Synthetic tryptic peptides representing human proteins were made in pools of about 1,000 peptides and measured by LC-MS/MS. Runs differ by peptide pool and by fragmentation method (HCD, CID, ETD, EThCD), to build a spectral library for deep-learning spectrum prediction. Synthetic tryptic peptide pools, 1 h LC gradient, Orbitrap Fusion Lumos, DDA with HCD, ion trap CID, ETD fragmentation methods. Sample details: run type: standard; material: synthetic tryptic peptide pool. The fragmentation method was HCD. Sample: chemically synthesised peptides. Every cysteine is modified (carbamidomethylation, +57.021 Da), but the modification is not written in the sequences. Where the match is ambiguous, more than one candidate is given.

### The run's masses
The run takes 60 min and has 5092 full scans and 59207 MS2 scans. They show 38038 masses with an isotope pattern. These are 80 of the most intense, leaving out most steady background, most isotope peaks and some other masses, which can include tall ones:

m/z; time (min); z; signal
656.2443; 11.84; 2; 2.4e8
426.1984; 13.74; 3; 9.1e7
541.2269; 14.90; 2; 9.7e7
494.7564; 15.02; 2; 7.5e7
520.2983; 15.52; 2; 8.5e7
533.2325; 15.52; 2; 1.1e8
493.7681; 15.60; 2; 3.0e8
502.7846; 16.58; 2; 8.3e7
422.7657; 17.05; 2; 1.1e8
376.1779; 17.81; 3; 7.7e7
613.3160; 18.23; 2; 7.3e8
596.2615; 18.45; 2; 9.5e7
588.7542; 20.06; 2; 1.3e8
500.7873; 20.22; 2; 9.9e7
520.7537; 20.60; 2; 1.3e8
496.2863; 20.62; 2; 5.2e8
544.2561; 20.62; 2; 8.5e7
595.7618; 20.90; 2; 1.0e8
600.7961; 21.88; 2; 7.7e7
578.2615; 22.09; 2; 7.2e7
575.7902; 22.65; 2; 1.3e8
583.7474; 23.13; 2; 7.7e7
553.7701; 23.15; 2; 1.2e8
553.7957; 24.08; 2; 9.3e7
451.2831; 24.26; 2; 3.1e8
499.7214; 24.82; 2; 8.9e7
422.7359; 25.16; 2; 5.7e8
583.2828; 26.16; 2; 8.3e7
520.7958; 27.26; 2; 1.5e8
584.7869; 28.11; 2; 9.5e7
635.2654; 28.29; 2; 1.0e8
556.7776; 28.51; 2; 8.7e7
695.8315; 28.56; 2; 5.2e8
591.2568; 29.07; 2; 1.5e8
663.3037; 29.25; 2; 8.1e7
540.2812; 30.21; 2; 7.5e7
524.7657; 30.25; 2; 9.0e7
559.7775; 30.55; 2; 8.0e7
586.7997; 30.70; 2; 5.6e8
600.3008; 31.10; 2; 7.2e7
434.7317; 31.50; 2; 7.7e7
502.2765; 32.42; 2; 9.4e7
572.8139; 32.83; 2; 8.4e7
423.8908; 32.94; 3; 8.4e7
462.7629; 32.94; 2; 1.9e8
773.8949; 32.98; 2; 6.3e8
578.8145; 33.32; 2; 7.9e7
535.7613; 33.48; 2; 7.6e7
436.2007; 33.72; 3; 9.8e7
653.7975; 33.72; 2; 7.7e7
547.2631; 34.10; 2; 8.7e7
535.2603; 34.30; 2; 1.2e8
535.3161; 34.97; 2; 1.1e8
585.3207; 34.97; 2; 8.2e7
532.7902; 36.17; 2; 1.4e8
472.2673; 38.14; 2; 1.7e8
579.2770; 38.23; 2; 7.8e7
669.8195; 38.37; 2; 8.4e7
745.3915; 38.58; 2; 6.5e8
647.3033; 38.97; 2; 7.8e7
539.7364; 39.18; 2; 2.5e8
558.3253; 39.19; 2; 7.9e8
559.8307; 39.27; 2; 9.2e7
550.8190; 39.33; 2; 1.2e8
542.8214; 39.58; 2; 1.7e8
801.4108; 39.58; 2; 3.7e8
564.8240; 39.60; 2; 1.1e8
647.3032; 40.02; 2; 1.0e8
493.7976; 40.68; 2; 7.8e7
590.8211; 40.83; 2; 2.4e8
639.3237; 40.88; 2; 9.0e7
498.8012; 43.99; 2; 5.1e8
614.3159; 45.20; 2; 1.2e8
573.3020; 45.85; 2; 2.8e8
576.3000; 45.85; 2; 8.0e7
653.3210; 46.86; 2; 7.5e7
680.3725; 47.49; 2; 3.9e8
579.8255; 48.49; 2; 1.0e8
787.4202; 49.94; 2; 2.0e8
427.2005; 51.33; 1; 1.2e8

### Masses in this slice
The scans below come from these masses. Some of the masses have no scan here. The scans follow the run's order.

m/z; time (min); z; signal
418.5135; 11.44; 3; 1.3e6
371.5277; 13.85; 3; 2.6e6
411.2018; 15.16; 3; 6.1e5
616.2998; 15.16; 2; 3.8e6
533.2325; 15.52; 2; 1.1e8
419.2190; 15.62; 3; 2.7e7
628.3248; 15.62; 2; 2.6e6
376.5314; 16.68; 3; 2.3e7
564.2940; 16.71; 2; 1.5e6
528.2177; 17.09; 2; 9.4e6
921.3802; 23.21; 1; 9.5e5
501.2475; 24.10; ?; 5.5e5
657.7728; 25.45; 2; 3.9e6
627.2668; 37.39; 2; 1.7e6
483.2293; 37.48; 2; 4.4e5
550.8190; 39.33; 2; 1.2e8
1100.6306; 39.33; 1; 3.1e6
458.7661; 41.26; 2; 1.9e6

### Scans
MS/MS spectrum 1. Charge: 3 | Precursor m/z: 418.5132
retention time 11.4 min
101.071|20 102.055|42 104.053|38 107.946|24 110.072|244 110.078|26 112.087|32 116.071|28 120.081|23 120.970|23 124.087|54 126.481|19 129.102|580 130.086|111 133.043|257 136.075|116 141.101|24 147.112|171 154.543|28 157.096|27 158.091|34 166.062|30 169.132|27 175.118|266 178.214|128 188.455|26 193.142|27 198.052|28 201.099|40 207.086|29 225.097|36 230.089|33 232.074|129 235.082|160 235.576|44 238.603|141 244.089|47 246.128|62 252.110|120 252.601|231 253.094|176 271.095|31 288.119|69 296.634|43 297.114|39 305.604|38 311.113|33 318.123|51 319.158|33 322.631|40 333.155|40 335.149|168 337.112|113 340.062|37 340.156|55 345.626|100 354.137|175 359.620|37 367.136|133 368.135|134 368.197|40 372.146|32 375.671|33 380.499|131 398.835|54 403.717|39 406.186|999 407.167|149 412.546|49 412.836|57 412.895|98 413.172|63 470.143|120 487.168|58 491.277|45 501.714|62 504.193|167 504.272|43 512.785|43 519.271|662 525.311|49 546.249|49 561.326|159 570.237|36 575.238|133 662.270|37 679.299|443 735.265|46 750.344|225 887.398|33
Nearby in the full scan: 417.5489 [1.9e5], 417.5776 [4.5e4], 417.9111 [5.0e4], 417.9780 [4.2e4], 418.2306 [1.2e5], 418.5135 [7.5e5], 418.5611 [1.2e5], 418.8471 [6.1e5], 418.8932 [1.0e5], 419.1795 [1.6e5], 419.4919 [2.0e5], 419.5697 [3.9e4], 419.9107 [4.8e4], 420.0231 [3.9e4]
Proposed peptide: NHDHACIACR - almost certain, 99%
Assigned peaks: 175.118 is y1; 335.149 is y2; 406.186 is y3; 519.271 is y4; 679.299 is y5; 340.156 is y5++; 750.344 is y6; 375.671 is y6++; 887.398 is y7; 501.714 is y8++; 570.237 is y9++; 380.499 is y9+++; 252.110 is b2; 367.136 is b3; 504.193 is b4; 252.601 is b4++; 575.238 is b5; 288.119 is b5++; 735.265 is b6; 368.135 is b6++; 158.091 is y1-NH3; 318.123 is y2-NH3; 662.270 is y5-NH3; 235.082 is b2-NH3; 487.168 is b4-NH3; 244.089 is b4-NH3++; 359.620 is b6-NH3++; 412.836 is prec-NH3+++; 225.097 is int HD-CO; 232.074 is int AC; 253.094 is int HD; 110.072 is imm H; 112.087 is imm R-NH3; 133.043 is imm C(cam); 413.172 is prec-NH3+++ iso1

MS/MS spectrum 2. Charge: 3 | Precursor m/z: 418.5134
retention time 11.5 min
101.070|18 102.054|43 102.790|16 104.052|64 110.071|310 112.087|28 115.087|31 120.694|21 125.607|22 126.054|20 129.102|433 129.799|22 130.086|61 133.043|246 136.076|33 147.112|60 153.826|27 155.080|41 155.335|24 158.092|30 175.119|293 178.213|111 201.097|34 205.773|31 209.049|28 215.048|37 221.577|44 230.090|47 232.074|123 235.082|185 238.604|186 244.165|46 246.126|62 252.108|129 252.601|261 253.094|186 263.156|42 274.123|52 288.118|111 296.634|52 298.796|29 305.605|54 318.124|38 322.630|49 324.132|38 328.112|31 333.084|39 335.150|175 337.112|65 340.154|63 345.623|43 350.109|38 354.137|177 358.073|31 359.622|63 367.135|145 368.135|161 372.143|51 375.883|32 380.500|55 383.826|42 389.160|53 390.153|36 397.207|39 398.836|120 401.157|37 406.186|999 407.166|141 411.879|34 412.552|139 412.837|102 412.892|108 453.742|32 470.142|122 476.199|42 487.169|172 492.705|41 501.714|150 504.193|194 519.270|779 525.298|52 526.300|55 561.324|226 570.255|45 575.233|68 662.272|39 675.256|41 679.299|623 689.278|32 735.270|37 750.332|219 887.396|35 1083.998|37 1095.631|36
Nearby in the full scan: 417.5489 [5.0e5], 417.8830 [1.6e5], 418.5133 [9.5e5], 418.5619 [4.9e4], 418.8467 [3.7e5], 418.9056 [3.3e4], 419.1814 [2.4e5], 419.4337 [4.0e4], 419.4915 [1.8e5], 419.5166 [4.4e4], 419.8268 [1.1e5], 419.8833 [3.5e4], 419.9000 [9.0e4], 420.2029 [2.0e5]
The same precursor as scan 1 and at about the same time. Recurring here: that scan's y3, y4, y5, y5++, y6, y7, y8++ and y9+++.
Proposed peptide: NHDHACIACR - almost certain, 99%
Assigned peaks: 175.119 is y1; 335.150 is y2; 406.186 is y3; 519.270 is y4; 679.299 is y5; 340.154 is y5++; 750.332 is y6; 887.396 is y7; 501.714 is y8++; 380.500 is y9+++; 252.108 is b2; 367.135 is b3; 504.193 is b4; 252.601 is b4++; 575.233 is b5; 288.118 is b5++; 735.270 is b6; 368.135 is b6++; 158.092 is y1-NH3; 318.124 is y2-NH3; 389.160 is y3-NH3; 662.272 is y5-NH3; 492.705 is y8-H2O++; 235.082 is b2-NH3; 350.109 is b3-NH3; 487.169 is b4-NH3; 359.622 is b6-NH3++; 476.199 is a4; 412.837 is prec-NH3+++; 232.074 is int AC; 246.126 is int CI-CO; 253.094 is int HD; 274.123 is int CI; 324.132 is int DHA; 390.153 is int HDH; 110.071 is imm H; 112.087 is imm R-NH3; 133.043 is imm C(cam)

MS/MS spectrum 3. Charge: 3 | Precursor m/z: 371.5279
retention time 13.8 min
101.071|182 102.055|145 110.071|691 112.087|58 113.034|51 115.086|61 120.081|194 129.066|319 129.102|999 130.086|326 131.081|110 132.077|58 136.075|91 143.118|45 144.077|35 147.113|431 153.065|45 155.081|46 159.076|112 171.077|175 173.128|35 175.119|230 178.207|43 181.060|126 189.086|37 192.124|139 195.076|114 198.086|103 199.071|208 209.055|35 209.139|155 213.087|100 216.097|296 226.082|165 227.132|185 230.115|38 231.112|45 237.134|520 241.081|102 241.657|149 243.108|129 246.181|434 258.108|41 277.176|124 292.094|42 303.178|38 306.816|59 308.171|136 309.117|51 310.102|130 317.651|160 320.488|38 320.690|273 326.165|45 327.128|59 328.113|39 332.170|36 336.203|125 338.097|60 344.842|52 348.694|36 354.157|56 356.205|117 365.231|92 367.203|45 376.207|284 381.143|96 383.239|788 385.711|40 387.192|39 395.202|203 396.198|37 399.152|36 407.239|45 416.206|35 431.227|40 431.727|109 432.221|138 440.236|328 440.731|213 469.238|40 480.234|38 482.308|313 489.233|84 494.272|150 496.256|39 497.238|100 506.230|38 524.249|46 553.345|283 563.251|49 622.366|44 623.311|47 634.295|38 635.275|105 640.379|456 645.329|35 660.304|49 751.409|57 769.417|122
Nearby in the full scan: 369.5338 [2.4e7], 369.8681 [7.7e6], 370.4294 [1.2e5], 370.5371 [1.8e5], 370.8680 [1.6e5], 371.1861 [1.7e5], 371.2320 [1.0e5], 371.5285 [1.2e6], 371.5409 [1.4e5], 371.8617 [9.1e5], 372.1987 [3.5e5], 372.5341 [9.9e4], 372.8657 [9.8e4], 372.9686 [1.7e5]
Proposed peptide: TNQESAVHVK - almost certain, 99%
Assigned peaks: 147.113 is y1; 246.181 is y2; 383.239 is y3; 192.124 is y3++; 482.308 is y4; 241.657 is y4++; 553.345 is y5; 277.176 is y5++; 640.379 is y6; 320.690 is y6++; 769.417 is y7; 216.097 is b2; 129.102 is y1-H2O; 130.086 is y1-NH3; 365.231 is y3-H2O; 622.366 is y6-H2O; 751.409 is y7-H2O; 376.207 is y7-H2O++; 440.236 is y8-H2O++; 440.731 is y8-NH3++; 198.086 is b2-H2O; 199.071 is b2-NH3; 327.128 is b3-NH3; 131.081 is int SA-CO; 159.076 is int SA; 209.139 is int VH-CO; 230.115 is int QE-CO; 237.134 is int VH; 243.108 is int NQ; 258.108 is int QE; 308.171 is int AVH; 336.203 is int VHV; 387.192 is int ESAV; 395.202 is int SAVH; 407.239 is int AVHV; 101.071 is imm Q; 102.055 is imm E; 110.071 is imm H; 396.198 is int SAVH iso1

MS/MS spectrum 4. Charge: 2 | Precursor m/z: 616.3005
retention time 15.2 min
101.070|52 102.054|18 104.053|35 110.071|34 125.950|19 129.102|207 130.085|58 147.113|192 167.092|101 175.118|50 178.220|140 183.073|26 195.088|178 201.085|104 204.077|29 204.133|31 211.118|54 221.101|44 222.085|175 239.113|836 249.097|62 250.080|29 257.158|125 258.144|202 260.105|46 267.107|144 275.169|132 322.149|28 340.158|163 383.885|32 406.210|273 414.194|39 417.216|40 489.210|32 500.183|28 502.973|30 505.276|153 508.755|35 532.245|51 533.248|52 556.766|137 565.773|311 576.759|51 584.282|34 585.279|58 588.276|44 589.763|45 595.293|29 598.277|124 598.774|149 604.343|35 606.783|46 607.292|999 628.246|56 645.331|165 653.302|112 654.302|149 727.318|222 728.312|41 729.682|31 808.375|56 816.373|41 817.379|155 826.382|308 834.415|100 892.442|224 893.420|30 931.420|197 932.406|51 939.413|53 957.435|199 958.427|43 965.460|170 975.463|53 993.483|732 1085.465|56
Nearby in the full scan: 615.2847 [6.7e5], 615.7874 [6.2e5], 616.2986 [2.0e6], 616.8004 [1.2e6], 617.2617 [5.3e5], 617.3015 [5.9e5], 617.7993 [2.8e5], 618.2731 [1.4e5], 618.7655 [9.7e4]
Proposed peptide: THTCQVVMQK - almost certain, 99%
Assigned peaks: 147.113 is y1; 275.169 is y2; 406.210 is y3; 505.276 is y4; 604.343 is y5; 892.442 is y7; 993.483 is y8; 565.773 is y9++; 239.113 is b2; 340.158 is b3; 500.183 is b4; 628.246 is b5; 727.318 is b6; 826.382 is b7; 957.435 is b8; 1085.465 is b9; 129.102 is y1-H2O; 130.085 is y1-NH3; 257.158 is y2-H2O; 258.144 is y2-NH3; 975.463 is y8-H2O; 556.766 is y9-H2O++; 221.101 is b2-H2O; 322.149 is b3-H2O; 808.375 is b7-H2O; 939.413 is b8-H2O; 211.118 is a2; 607.292 is prec-H2O++; 260.105 is int MQ; 489.210 is int TCQV; 101.070 is imm Q; 104.053 is imm M; 110.071 is imm H; 728.312 is b6 iso1; 958.427 is b8 iso1

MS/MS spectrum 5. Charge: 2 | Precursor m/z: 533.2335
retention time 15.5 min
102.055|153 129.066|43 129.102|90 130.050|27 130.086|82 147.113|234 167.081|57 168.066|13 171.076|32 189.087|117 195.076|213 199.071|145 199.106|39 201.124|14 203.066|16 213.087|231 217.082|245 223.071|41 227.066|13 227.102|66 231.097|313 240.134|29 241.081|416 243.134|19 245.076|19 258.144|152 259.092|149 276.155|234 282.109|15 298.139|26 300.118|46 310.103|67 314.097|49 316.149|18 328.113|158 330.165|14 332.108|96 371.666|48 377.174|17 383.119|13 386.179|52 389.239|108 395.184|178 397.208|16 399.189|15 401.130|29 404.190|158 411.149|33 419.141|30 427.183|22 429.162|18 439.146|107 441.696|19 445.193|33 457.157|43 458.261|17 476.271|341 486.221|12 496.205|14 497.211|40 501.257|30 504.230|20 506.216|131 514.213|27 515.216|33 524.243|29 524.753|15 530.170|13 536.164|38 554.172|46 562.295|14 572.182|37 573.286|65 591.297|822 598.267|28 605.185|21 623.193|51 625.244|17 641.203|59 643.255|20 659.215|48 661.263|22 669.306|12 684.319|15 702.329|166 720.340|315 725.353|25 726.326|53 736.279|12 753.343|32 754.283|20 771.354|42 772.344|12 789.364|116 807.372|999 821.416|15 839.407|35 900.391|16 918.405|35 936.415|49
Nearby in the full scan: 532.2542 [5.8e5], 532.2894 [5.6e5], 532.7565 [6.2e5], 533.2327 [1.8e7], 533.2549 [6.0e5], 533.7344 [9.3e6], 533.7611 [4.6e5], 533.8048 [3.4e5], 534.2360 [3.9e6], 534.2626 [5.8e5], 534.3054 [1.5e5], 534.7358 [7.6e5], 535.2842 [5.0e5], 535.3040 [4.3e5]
Proposed peptide: EESEDSLEK - almost certain, 99%
Assigned peaks: 147.113 is y1; 276.155 is y2; 389.239 is y3; 476.271 is y4; 591.297 is y5; 720.340 is y6; 807.372 is y7; 404.190 is y7++; 936.415 is y8; 259.092 is b2; 129.102 is y1-H2O; 130.086 is y1-NH3; 258.144 is y2-H2O; 458.261 is y4-H2O; 573.286 is y5-H2O; 702.329 is y6-H2O; 789.364 is y7-H2O; 395.184 is y7-H2O++; 918.405 is y8-H2O; 241.081 is b2-H2O; 328.113 is b3-H2O; 457.157 is b4-H2O; 572.182 is b5-H2O; 659.215 is b6-H2O; 102.055 is a1; 231.097 is a2; 189.087 is int ES-CO; 199.071 is int ES-H2O; 201.124 is int SL; 203.066 is int DS; 217.082 is int ES; 227.066 is int ED-H2O; 243.134 is int LE; 245.076 is int ED; 298.139 is int DSL-H2O; 314.097 is int SED-H2O; 316.149 is int DSL; 330.165 is int SLE; 332.108 is int SED; 419.141 is int SEDS; 445.193 is int EDSL

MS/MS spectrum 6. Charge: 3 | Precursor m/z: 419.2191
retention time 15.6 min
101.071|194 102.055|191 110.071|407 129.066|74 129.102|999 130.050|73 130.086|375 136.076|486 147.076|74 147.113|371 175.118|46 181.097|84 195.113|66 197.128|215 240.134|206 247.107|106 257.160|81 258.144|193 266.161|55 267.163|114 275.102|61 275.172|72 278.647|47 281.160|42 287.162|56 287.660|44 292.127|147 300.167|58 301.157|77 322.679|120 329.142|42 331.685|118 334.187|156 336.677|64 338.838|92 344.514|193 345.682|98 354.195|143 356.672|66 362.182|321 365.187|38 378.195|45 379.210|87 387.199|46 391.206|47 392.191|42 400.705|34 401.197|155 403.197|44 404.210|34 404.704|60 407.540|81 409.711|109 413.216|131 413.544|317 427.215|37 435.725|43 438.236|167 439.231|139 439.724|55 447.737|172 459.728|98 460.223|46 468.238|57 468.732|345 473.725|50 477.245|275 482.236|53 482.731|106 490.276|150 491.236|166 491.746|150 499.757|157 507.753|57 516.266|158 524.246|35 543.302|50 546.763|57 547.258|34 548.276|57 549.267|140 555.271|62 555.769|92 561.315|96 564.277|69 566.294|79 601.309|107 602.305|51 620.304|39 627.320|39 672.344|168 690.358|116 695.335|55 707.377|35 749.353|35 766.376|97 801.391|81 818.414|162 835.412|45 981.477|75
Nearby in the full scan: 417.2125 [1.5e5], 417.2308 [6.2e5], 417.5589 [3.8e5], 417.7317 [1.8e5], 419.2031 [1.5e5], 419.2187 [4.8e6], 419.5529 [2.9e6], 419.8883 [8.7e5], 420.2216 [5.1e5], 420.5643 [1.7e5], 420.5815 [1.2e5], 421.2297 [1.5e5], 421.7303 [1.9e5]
Proposed peptide: [-17.0265]-QLHKAEQYQK - almost certain, 99%
Assigned peaks: 147.113 is y1; 275.172 is y2; 438.236 is y3; 566.294 is y4; 695.335 is y5; 766.376 is y6; 447.737 is y7++; 516.266 is y8++; 344.514 is y8+++; 362.182 is b3; 490.276 is b4; 561.315 is b5; 281.160 is b5++; 690.358 is b6; 345.682 is b6++; 818.414 is b7; 409.711 is b7++; 981.477 is b8; 555.271 is b9++; 129.102 is y1-H2O; 130.086 is y1-NH3; 257.160 is y2-H2O; 258.144 is y2-NH3; 548.276 is y4-H2O; 549.267 is y4-NH3; 507.753 is y8-NH3++; 543.302 is b5-H2O; 672.344 is b6-H2O; 336.677 is b6-H2O++; 801.391 is b7-NH3; 400.705 is b7-H2O++; 401.197 is b7-NH3++; 482.236 is b8-H2O++; 482.731 is b8-NH3++; 546.763 is b9-NH3++; 197.128 is a2; 334.187 is a3; 413.216 is prec-H2O+++; 413.544 is prec-NH3+++; 266.161 is int HK; 292.127 is int QY; 329.142 is int AEQ; 101.071 is imm Q; 102.055 is imm E; 110.071 is imm H; 136.076 is imm Y; 547.258 is b9-NH3++ iso1

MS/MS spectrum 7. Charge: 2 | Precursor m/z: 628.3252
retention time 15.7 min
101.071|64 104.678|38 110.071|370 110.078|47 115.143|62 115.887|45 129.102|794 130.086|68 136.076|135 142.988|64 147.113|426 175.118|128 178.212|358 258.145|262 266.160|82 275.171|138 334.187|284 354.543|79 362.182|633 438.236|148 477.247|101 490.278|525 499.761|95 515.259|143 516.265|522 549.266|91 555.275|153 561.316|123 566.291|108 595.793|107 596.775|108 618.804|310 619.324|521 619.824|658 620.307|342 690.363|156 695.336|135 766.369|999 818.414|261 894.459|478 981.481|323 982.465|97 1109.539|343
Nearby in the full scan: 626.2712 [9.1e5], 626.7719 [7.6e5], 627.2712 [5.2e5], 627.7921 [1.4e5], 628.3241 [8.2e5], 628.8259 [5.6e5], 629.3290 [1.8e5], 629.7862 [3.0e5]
Same neutral mass as scan 6, in a different charge state and at about the same time. Shared peaks include scan 6's b9++, y1, y2, y3, y4, y5, y6 and y8++.
Proposed peptide: [-17.0265]-QLHKAEQYQK - almost certain, 99%
Assigned peaks: 147.113 is y1; 275.171 is y2; 438.236 is y3; 566.291 is y4; 695.336 is y5; 766.369 is y6; 894.459 is y7; 516.265 is y8++; 362.182 is b3; 490.278 is b4; 561.316 is b5; 690.363 is b6; 818.414 is b7; 981.481 is b8; 1109.539 is b9; 555.275 is b9++; 129.102 is y1-H2O; 130.086 is y1-NH3; 258.145 is y2-NH3; 549.266 is y4-NH3; 334.187 is a3; 619.324 is prec-H2O++; 266.160 is int HK; 101.071 is imm Q; 110.071 is imm H; 136.076 is imm Y; 619.824 is prec-H2O++ iso1

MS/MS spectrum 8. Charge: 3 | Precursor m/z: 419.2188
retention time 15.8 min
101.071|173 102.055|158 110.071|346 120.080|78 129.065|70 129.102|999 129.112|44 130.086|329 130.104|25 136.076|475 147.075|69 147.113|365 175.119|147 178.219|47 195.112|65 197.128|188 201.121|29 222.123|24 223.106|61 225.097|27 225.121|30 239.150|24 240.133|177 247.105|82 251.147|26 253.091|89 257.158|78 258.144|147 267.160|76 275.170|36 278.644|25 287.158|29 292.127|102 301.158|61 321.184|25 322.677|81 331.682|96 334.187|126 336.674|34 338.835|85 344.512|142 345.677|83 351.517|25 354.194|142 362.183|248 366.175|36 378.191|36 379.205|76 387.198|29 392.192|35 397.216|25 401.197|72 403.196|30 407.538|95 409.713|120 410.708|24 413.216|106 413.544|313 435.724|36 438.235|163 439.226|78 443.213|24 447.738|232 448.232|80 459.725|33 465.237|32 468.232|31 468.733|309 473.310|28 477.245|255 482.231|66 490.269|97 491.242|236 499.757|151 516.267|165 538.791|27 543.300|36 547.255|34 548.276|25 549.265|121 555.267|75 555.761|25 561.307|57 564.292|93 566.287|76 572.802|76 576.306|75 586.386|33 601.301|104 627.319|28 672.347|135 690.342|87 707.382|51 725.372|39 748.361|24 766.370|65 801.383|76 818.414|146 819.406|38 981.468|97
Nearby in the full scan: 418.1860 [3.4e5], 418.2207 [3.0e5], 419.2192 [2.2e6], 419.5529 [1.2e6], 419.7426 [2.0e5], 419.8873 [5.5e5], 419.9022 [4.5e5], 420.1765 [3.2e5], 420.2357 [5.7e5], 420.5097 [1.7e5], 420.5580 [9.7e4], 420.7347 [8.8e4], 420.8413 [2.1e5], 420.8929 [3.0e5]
The same precursor as scan 6 and at about the same time. Shared peaks include scan 6's y1, y2, y3, y4, y6, y7++, y8++ and y8+++.
Proposed peptide: [-17.0265]-QLHKAEQYQK - almost certain, 99%
Assigned peaks: 147.113 is y1; 275.170 is y2; 438.235 is y3; 566.287 is y4; 766.370 is y6; 447.738 is y7++; 516.267 is y8++; 344.512 is y8+++; 572.802 is y9++; 225.121 is b2; 362.183 is b3; 490.269 is b4; 561.307 is b5; 690.342 is b6; 345.677 is b6++; 818.414 is b7; 409.713 is b7++; 981.468 is b8; 491.242 is b8++; 555.267 is b9++; 129.102 is y1-H2O; 130.086 is y1-NH3; 257.158 is y2-H2O; 258.144 is y2-NH3; 548.276 is y4-H2O; 549.265 is y4-NH3; 748.361 is y6-H2O; 439.226 is y7-NH3++; 564.292 is y9-NH3++; 543.300 is b5-H2O; 672.347 is b6-H2O; 336.674 is b6-H2O++; 801.383 is b7-NH3; 401.197 is b7-NH3++; 482.231 is b8-H2O++; 197.128 is a2; 334.187 is a3; 413.216 is prec-H2O+++; 413.544 is prec-NH3+++; 251.147 is int LH; 292.127 is int QY; 101.071 is imm Q; 102.055 is imm E; 110.071 is imm H; 136.076 is imm Y; 130.104 is y1-H2O iso1; 448.232 is y7++ iso1; 555.761 is b9++ iso1; 819.406 is b7 iso1

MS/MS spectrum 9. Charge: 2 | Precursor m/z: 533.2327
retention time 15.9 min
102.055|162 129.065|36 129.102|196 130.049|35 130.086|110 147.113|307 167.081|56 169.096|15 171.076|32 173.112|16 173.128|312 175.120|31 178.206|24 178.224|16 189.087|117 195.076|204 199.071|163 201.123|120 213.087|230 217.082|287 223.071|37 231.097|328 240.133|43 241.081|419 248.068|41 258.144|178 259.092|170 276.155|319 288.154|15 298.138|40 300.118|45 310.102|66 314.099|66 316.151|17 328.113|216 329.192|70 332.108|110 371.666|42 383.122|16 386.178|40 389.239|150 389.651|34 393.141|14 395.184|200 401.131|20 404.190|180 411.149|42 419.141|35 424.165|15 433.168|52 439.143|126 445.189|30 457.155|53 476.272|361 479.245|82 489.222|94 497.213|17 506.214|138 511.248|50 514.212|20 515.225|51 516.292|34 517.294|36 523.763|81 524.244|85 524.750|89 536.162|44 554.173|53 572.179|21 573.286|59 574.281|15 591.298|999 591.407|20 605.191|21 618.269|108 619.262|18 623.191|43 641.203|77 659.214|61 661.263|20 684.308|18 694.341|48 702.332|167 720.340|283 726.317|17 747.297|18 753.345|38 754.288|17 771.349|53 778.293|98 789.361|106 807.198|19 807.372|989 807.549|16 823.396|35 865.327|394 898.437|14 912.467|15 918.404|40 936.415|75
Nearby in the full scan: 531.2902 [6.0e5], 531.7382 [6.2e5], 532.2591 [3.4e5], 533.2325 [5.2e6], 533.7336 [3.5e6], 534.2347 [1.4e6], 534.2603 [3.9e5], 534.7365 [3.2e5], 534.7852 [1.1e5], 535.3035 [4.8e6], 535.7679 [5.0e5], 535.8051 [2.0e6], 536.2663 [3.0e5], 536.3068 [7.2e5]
Same precursor as scan 5 and at about the same time. The peaks in common include scan 5's y2, y3, y4, y5, y6, y7, y7++ and y8.
Proposed peptide: EESEDSLEK - almost certain, 99%
Assigned peaks: 147.113 is y1; 276.155 is y2; 389.239 is y3; 476.272 is y4; 591.298 is y5; 720.340 is y6; 807.372 is y7; 404.190 is y7++; 936.415 is y8; 259.092 is b2; 129.102 is y1-H2O; 130.086 is y1-NH3; 258.144 is y2-H2O; 573.286 is y5-H2O; 702.332 is y6-H2O; 789.361 is y7-H2O; 395.184 is y7-H2O++; 918.404 is y8-H2O; 241.081 is b2-H2O; 328.113 is b3-H2O; 457.155 is b4-H2O; 572.179 is b5-H2O; 659.214 is b6-H2O; 102.055 is a1; 231.097 is a2; 173.128 is int SL-CO; 189.087 is int ES-CO; 199.071 is int ES-H2O; 201.123 is int SL; 217.082 is int ES; 298.138 is int DSL-H2O; 314.099 is int SED-H2O; 316.151 is int DSL; 332.108 is int SED; 419.141 is int SEDS; 445.189 is int EDSL; 574.281 is y5-H2O iso1

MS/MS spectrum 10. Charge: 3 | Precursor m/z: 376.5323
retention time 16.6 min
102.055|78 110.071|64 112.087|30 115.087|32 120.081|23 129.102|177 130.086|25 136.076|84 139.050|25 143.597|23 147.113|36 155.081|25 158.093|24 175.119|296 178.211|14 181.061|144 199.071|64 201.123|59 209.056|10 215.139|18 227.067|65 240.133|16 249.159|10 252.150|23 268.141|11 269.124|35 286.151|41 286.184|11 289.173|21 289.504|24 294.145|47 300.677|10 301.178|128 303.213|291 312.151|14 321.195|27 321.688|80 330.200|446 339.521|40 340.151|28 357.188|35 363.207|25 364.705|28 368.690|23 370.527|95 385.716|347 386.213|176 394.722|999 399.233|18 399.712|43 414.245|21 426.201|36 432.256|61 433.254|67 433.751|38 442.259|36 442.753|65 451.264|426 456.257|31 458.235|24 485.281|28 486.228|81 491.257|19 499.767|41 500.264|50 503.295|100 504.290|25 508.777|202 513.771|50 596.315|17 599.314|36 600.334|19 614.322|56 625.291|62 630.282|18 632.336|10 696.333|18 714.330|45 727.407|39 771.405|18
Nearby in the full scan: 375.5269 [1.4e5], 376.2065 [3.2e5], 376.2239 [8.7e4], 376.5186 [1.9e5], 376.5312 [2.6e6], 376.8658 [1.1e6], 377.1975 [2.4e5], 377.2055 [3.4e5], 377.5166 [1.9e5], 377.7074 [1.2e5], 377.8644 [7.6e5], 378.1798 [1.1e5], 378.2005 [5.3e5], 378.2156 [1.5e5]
Proposed peptide: [-17.0265]-QDLERAEKR - almost certain, 99%
Assigned peaks: 175.119 is y1; 303.213 is y2; 432.256 is y3; 503.295 is y4; 252.150 is y4++; 330.200 is y5++; 394.722 is y6++; 451.264 is y7++; 301.178 is y7+++; 508.777 is y8++; 339.521 is y8+++; 227.067 is b2; 340.151 is b3; 625.291 is b5; 696.333 is b6; 158.093 is y1-NH3; 286.184 is y2-NH3; 143.597 is y2-NH3++; 414.245 is y3-H2O; 485.281 is y4-H2O; 321.195 is y5-H2O++; 321.688 is y5-NH3++; 771.405 is y6-NH3; 385.716 is y6-H2O++; 386.213 is y6-NH3++; 442.259 is y7-H2O++; 442.753 is y7-NH3++; 499.767 is y8-H2O++; 500.264 is y8-NH3++; 209.056 is b2-H2O; 199.071 is a2; 370.527 is prec-H2O+++; 268.141 is int ER-H2O; 286.151 is int ER; 357.188 is int ERA; 399.233 is int LER; 486.228 is int ERAE; 102.055 is imm E; 112.087 is imm R-NH3; 504.290 is y4 iso1

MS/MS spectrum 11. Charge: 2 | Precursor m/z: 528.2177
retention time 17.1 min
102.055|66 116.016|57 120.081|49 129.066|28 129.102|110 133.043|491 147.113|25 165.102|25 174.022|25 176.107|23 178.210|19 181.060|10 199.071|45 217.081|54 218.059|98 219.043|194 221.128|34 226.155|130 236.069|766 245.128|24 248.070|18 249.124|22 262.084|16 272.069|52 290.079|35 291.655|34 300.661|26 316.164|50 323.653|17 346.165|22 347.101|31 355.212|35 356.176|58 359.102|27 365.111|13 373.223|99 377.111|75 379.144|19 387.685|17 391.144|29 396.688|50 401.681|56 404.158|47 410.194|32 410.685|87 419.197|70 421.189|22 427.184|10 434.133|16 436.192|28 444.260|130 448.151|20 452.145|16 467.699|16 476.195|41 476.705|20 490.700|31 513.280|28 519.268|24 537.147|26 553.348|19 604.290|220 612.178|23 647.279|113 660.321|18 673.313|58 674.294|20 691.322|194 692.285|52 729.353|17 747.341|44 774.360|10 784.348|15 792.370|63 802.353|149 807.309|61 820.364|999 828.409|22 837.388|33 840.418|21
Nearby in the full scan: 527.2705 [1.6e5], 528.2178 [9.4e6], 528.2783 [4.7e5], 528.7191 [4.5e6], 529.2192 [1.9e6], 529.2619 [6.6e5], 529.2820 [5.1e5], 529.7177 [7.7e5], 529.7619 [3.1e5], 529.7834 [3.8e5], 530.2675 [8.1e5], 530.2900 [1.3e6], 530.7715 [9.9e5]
Proposed peptide: KPFACSECG - almost certain, 99%
Assigned peaks: 236.069 is y2; 365.111 is y3; 452.145 is y4; 612.178 is y5; 226.155 is b2; 373.223 is b3; 444.260 is b4; 604.290 is b5; 691.322 is b6; 346.165 is b6++; 820.364 is b7; 410.685 is b7++; 490.700 is b8++; 218.059 is y2-H2O; 347.101 is y3-H2O; 434.133 is y4-H2O; 355.212 is b3-H2O; 673.313 is b6-H2O; 674.294 is b6-NH3; 802.353 is b7-H2O; 401.681 is b7-H2O++; 792.370 is a7; 199.071 is int SE-H2O; 217.081 is int SE; 245.128 is int PF; 248.070 is int CS; 262.084 is int EC-CO; 272.069 is int EC-H2O; 290.079 is int EC; 316.164 is int PFA; 359.102 is int CSE-H2O; 377.111 is int CSE; 379.144 is int FAC; 448.151 is int ACSE; 476.195 is int PFAC; 537.147 is int CSEC; 102.055 is imm E; 120.081 is imm F; 133.043 is imm C(cam)

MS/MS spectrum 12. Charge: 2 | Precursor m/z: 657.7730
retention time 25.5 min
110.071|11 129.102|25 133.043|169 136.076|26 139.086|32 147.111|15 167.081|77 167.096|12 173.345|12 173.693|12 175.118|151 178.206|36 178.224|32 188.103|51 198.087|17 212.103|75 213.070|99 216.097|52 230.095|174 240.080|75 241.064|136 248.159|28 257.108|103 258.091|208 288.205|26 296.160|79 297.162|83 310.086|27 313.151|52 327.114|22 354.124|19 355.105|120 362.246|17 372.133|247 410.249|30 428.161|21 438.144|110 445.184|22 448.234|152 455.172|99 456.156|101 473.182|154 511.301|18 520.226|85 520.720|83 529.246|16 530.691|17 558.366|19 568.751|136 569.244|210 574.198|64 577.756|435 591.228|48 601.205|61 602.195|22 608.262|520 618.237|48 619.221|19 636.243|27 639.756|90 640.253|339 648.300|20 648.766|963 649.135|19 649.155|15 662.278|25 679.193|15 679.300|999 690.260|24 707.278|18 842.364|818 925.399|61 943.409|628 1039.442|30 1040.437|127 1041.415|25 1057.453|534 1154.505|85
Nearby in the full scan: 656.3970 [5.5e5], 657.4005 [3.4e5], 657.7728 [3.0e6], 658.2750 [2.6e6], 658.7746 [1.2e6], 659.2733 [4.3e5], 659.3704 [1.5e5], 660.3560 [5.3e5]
Proposed peptide: CPNTYACCLR - almost certain, 99%
Assigned peaks: 175.118 is y1; 288.205 is y2; 448.234 is y3; 608.262 is y4; 679.300 is y5; 842.364 is y6; 943.409 is y7; 1057.453 is y8; 1154.505 is y9; 577.756 is y9++; 258.091 is b2; 372.133 is b3; 473.182 is b4; 636.243 is b5; 707.278 is b6; 662.278 is y5-NH3; 925.399 is y7-H2O; 1039.442 is y8-H2O; 1040.437 is y8-NH3; 520.226 is y8-H2O++; 520.720 is y8-NH3++; 568.751 is y9-H2O++; 569.244 is y9-NH3++; 240.080 is b2-H2O; 354.124 is b3-H2O; 355.105 is b3-NH3; 455.172 is b4-H2O; 456.156 is b4-NH3; 618.237 is b5-H2O; 619.221 is b5-NH3; 690.260 is b6-NH3; 133.043 is a1; 230.095 is a2; 445.184 is a4; 648.766 is prec-H2O++; 188.103 is int NT-CO; 198.087 is int NT-H2O; 212.103 is int PN; 216.097 is int NT; 313.151 is int PNT; 136.076 is imm Y

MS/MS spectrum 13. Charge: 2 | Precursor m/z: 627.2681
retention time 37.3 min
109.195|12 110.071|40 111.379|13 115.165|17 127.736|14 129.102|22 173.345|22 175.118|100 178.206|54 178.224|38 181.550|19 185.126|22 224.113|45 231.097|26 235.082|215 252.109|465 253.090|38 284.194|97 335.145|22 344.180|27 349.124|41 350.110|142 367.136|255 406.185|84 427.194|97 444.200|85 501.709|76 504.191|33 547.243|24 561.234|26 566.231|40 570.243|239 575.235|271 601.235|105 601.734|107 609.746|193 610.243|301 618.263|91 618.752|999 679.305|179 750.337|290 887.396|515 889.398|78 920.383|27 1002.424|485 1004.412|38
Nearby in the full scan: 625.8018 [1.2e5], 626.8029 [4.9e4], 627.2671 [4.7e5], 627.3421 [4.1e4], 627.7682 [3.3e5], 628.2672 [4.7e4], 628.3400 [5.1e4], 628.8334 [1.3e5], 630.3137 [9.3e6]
The same neutral mass as scan 2, at another charge, but 26 min later. Shared peaks include scan 2's b5, y1, y2, y3, y5, y6, y7 and y8++.
Proposed peptide: NHDHACIACR - almost certain, 99%
Assigned peaks: 175.118 is y1; 335.145 is y2; 406.185 is y3; 679.305 is y5; 750.337 is y6; 887.396 is y7; 444.200 is y7++; 1002.424 is y8; 501.709 is y8++; 570.243 is y9++; 252.109 is b2; 367.136 is b3; 504.191 is b4; 575.235 is b5; 561.234 is y9-H2O++; 235.082 is b2-NH3; 349.124 is b3-H2O; 350.110 is b3-NH3; 224.113 is a2; 547.243 is a5; 618.263 is prec-H2O++; 618.752 is prec-NH3++; 185.126 is int IA; 253.090 is int HD; 110.071 is imm H

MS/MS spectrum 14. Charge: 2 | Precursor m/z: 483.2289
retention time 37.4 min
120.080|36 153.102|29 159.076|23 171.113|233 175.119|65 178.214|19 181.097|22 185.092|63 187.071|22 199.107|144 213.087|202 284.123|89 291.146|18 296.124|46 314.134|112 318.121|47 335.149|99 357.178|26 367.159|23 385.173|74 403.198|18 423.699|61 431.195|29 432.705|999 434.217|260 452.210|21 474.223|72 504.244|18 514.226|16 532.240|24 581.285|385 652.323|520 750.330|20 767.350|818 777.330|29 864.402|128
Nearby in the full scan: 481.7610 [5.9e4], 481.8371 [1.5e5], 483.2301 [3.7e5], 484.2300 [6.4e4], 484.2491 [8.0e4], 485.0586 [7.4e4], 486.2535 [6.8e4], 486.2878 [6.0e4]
Proposed peptide: TPDAFVCR - almost certain, 99%
Assigned peaks: 175.119 is y1; 335.149 is y2; 434.217 is y3; 581.285 is y4; 291.146 is y4++; 652.323 is y5; 767.350 is y6; 864.402 is y7; 432.705 is y7++; 199.107 is b2; 314.134 is b3; 385.173 is b4; 532.240 is b5; 318.121 is y2-NH3; 750.330 is y6-NH3; 423.699 is y7-H2O++; 181.097 is b2-H2O; 296.124 is b3-H2O; 367.159 is b4-H2O; 514.226 is b5-H2O; 171.113 is a2; 357.178 is a4; 504.244 is a5; 474.223 is prec-H2O++; 159.076 is int DA-CO; 185.092 is int PD-CO; 187.071 is int DA; 213.087 is int PD; 284.123 is int PDA; 431.195 is int PDAF; 120.080 is imm F

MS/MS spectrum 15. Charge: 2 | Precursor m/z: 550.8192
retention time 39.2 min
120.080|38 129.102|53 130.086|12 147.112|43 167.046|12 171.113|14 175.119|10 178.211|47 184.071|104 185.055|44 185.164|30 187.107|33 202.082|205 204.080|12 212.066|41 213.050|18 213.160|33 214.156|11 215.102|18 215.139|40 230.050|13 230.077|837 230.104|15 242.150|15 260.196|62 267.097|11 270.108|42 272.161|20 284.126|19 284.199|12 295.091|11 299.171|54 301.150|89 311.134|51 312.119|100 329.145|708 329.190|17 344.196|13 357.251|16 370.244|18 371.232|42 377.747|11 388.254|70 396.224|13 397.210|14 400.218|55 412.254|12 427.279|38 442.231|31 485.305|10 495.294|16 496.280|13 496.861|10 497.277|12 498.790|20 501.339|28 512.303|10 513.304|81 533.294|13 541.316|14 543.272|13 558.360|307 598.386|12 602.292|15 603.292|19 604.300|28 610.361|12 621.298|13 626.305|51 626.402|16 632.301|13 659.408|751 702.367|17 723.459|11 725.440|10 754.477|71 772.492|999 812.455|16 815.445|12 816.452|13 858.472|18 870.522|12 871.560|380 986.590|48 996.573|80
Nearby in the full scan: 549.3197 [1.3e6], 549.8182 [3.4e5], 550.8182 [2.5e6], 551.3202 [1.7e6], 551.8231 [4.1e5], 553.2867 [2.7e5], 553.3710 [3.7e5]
Proposed peptide: NDVLTGLQLK - almost certain, 99%
Assigned peaks: 147.112 is y1; 260.196 is y2; 388.254 is y3; 501.339 is y4; 558.360 is y5; 659.408 is y6; 772.492 is y7; 871.560 is y8; 986.590 is y9; 230.077 is b2; 329.145 is b3; 442.231 is b4; 543.272 is b5; 129.102 is y1-H2O; 130.086 is y1-NH3; 370.244 is y3-H2O; 371.232 is y3-NH3; 754.477 is y7-H2O; 377.747 is y7-H2O++; 427.279 is y8-H2O++; 212.066 is b2-H2O; 213.050 is b2-NH3; 311.134 is b3-H2O; 312.119 is b3-NH3; 202.082 is a2; 301.150 is a3; 171.113 is int GL; 185.164 is int VL-CO; 187.107 is int DV-CO; 213.160 is int VL; 214.156 is int LQ-CO; 215.102 is int DV; 215.139 is int LT; 242.150 is int LQ; 272.161 is int LTG; 299.171 is int GLQ; 400.218 is int TGLQ; 412.254 is int GLQL

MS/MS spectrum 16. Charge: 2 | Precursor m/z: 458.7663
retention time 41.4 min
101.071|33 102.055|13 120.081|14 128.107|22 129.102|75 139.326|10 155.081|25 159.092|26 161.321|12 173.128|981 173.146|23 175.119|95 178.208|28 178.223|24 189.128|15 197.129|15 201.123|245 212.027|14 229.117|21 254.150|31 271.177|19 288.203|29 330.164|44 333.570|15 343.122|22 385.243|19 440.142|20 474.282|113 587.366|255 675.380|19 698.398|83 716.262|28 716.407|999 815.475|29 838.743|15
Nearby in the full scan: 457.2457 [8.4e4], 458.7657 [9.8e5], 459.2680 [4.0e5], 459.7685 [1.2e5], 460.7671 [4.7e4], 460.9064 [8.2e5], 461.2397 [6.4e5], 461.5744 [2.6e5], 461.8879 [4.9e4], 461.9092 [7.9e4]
Proposed peptide: TVELWLR - highly likely, 95%
Assigned peaks: 175.119 is y1; 288.203 is y2; 474.282 is y3; 587.366 is y4; 716.407 is y5; 815.475 is y6; 201.123 is b2; 330.164 is b3; 271.177 is y2-NH3; 698.398 is y5-H2O; 173.128 is a2; 229.117 is int VE; 102.055 is imm E; 159.092 is imm W

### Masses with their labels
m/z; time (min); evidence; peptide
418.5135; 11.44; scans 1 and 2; NHDHACIACR
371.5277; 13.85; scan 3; TNQESAVHVK
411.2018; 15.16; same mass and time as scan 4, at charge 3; THTCQVVMQK
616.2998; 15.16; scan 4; THTCQVVMQK
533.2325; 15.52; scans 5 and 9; EESEDSLEK
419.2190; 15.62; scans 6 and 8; [-17.0265]-QLHKAEQYQK
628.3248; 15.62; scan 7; [-17.0265]-QLHKAEQYQK
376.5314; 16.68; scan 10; [-17.0265]-QDLERAEKR
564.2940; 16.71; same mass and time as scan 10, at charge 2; [-17.0265]-QDLERAEKR
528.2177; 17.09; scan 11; KPFACSECG
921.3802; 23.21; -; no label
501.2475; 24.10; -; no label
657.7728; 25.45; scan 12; CPNTYACCLR
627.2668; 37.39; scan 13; NHDHACIACR
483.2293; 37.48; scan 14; TPDAFVCR
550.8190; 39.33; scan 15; NDVLTGLQLK
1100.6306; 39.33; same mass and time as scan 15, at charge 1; NDVLTGLQLK
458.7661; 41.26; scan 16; TVELWLR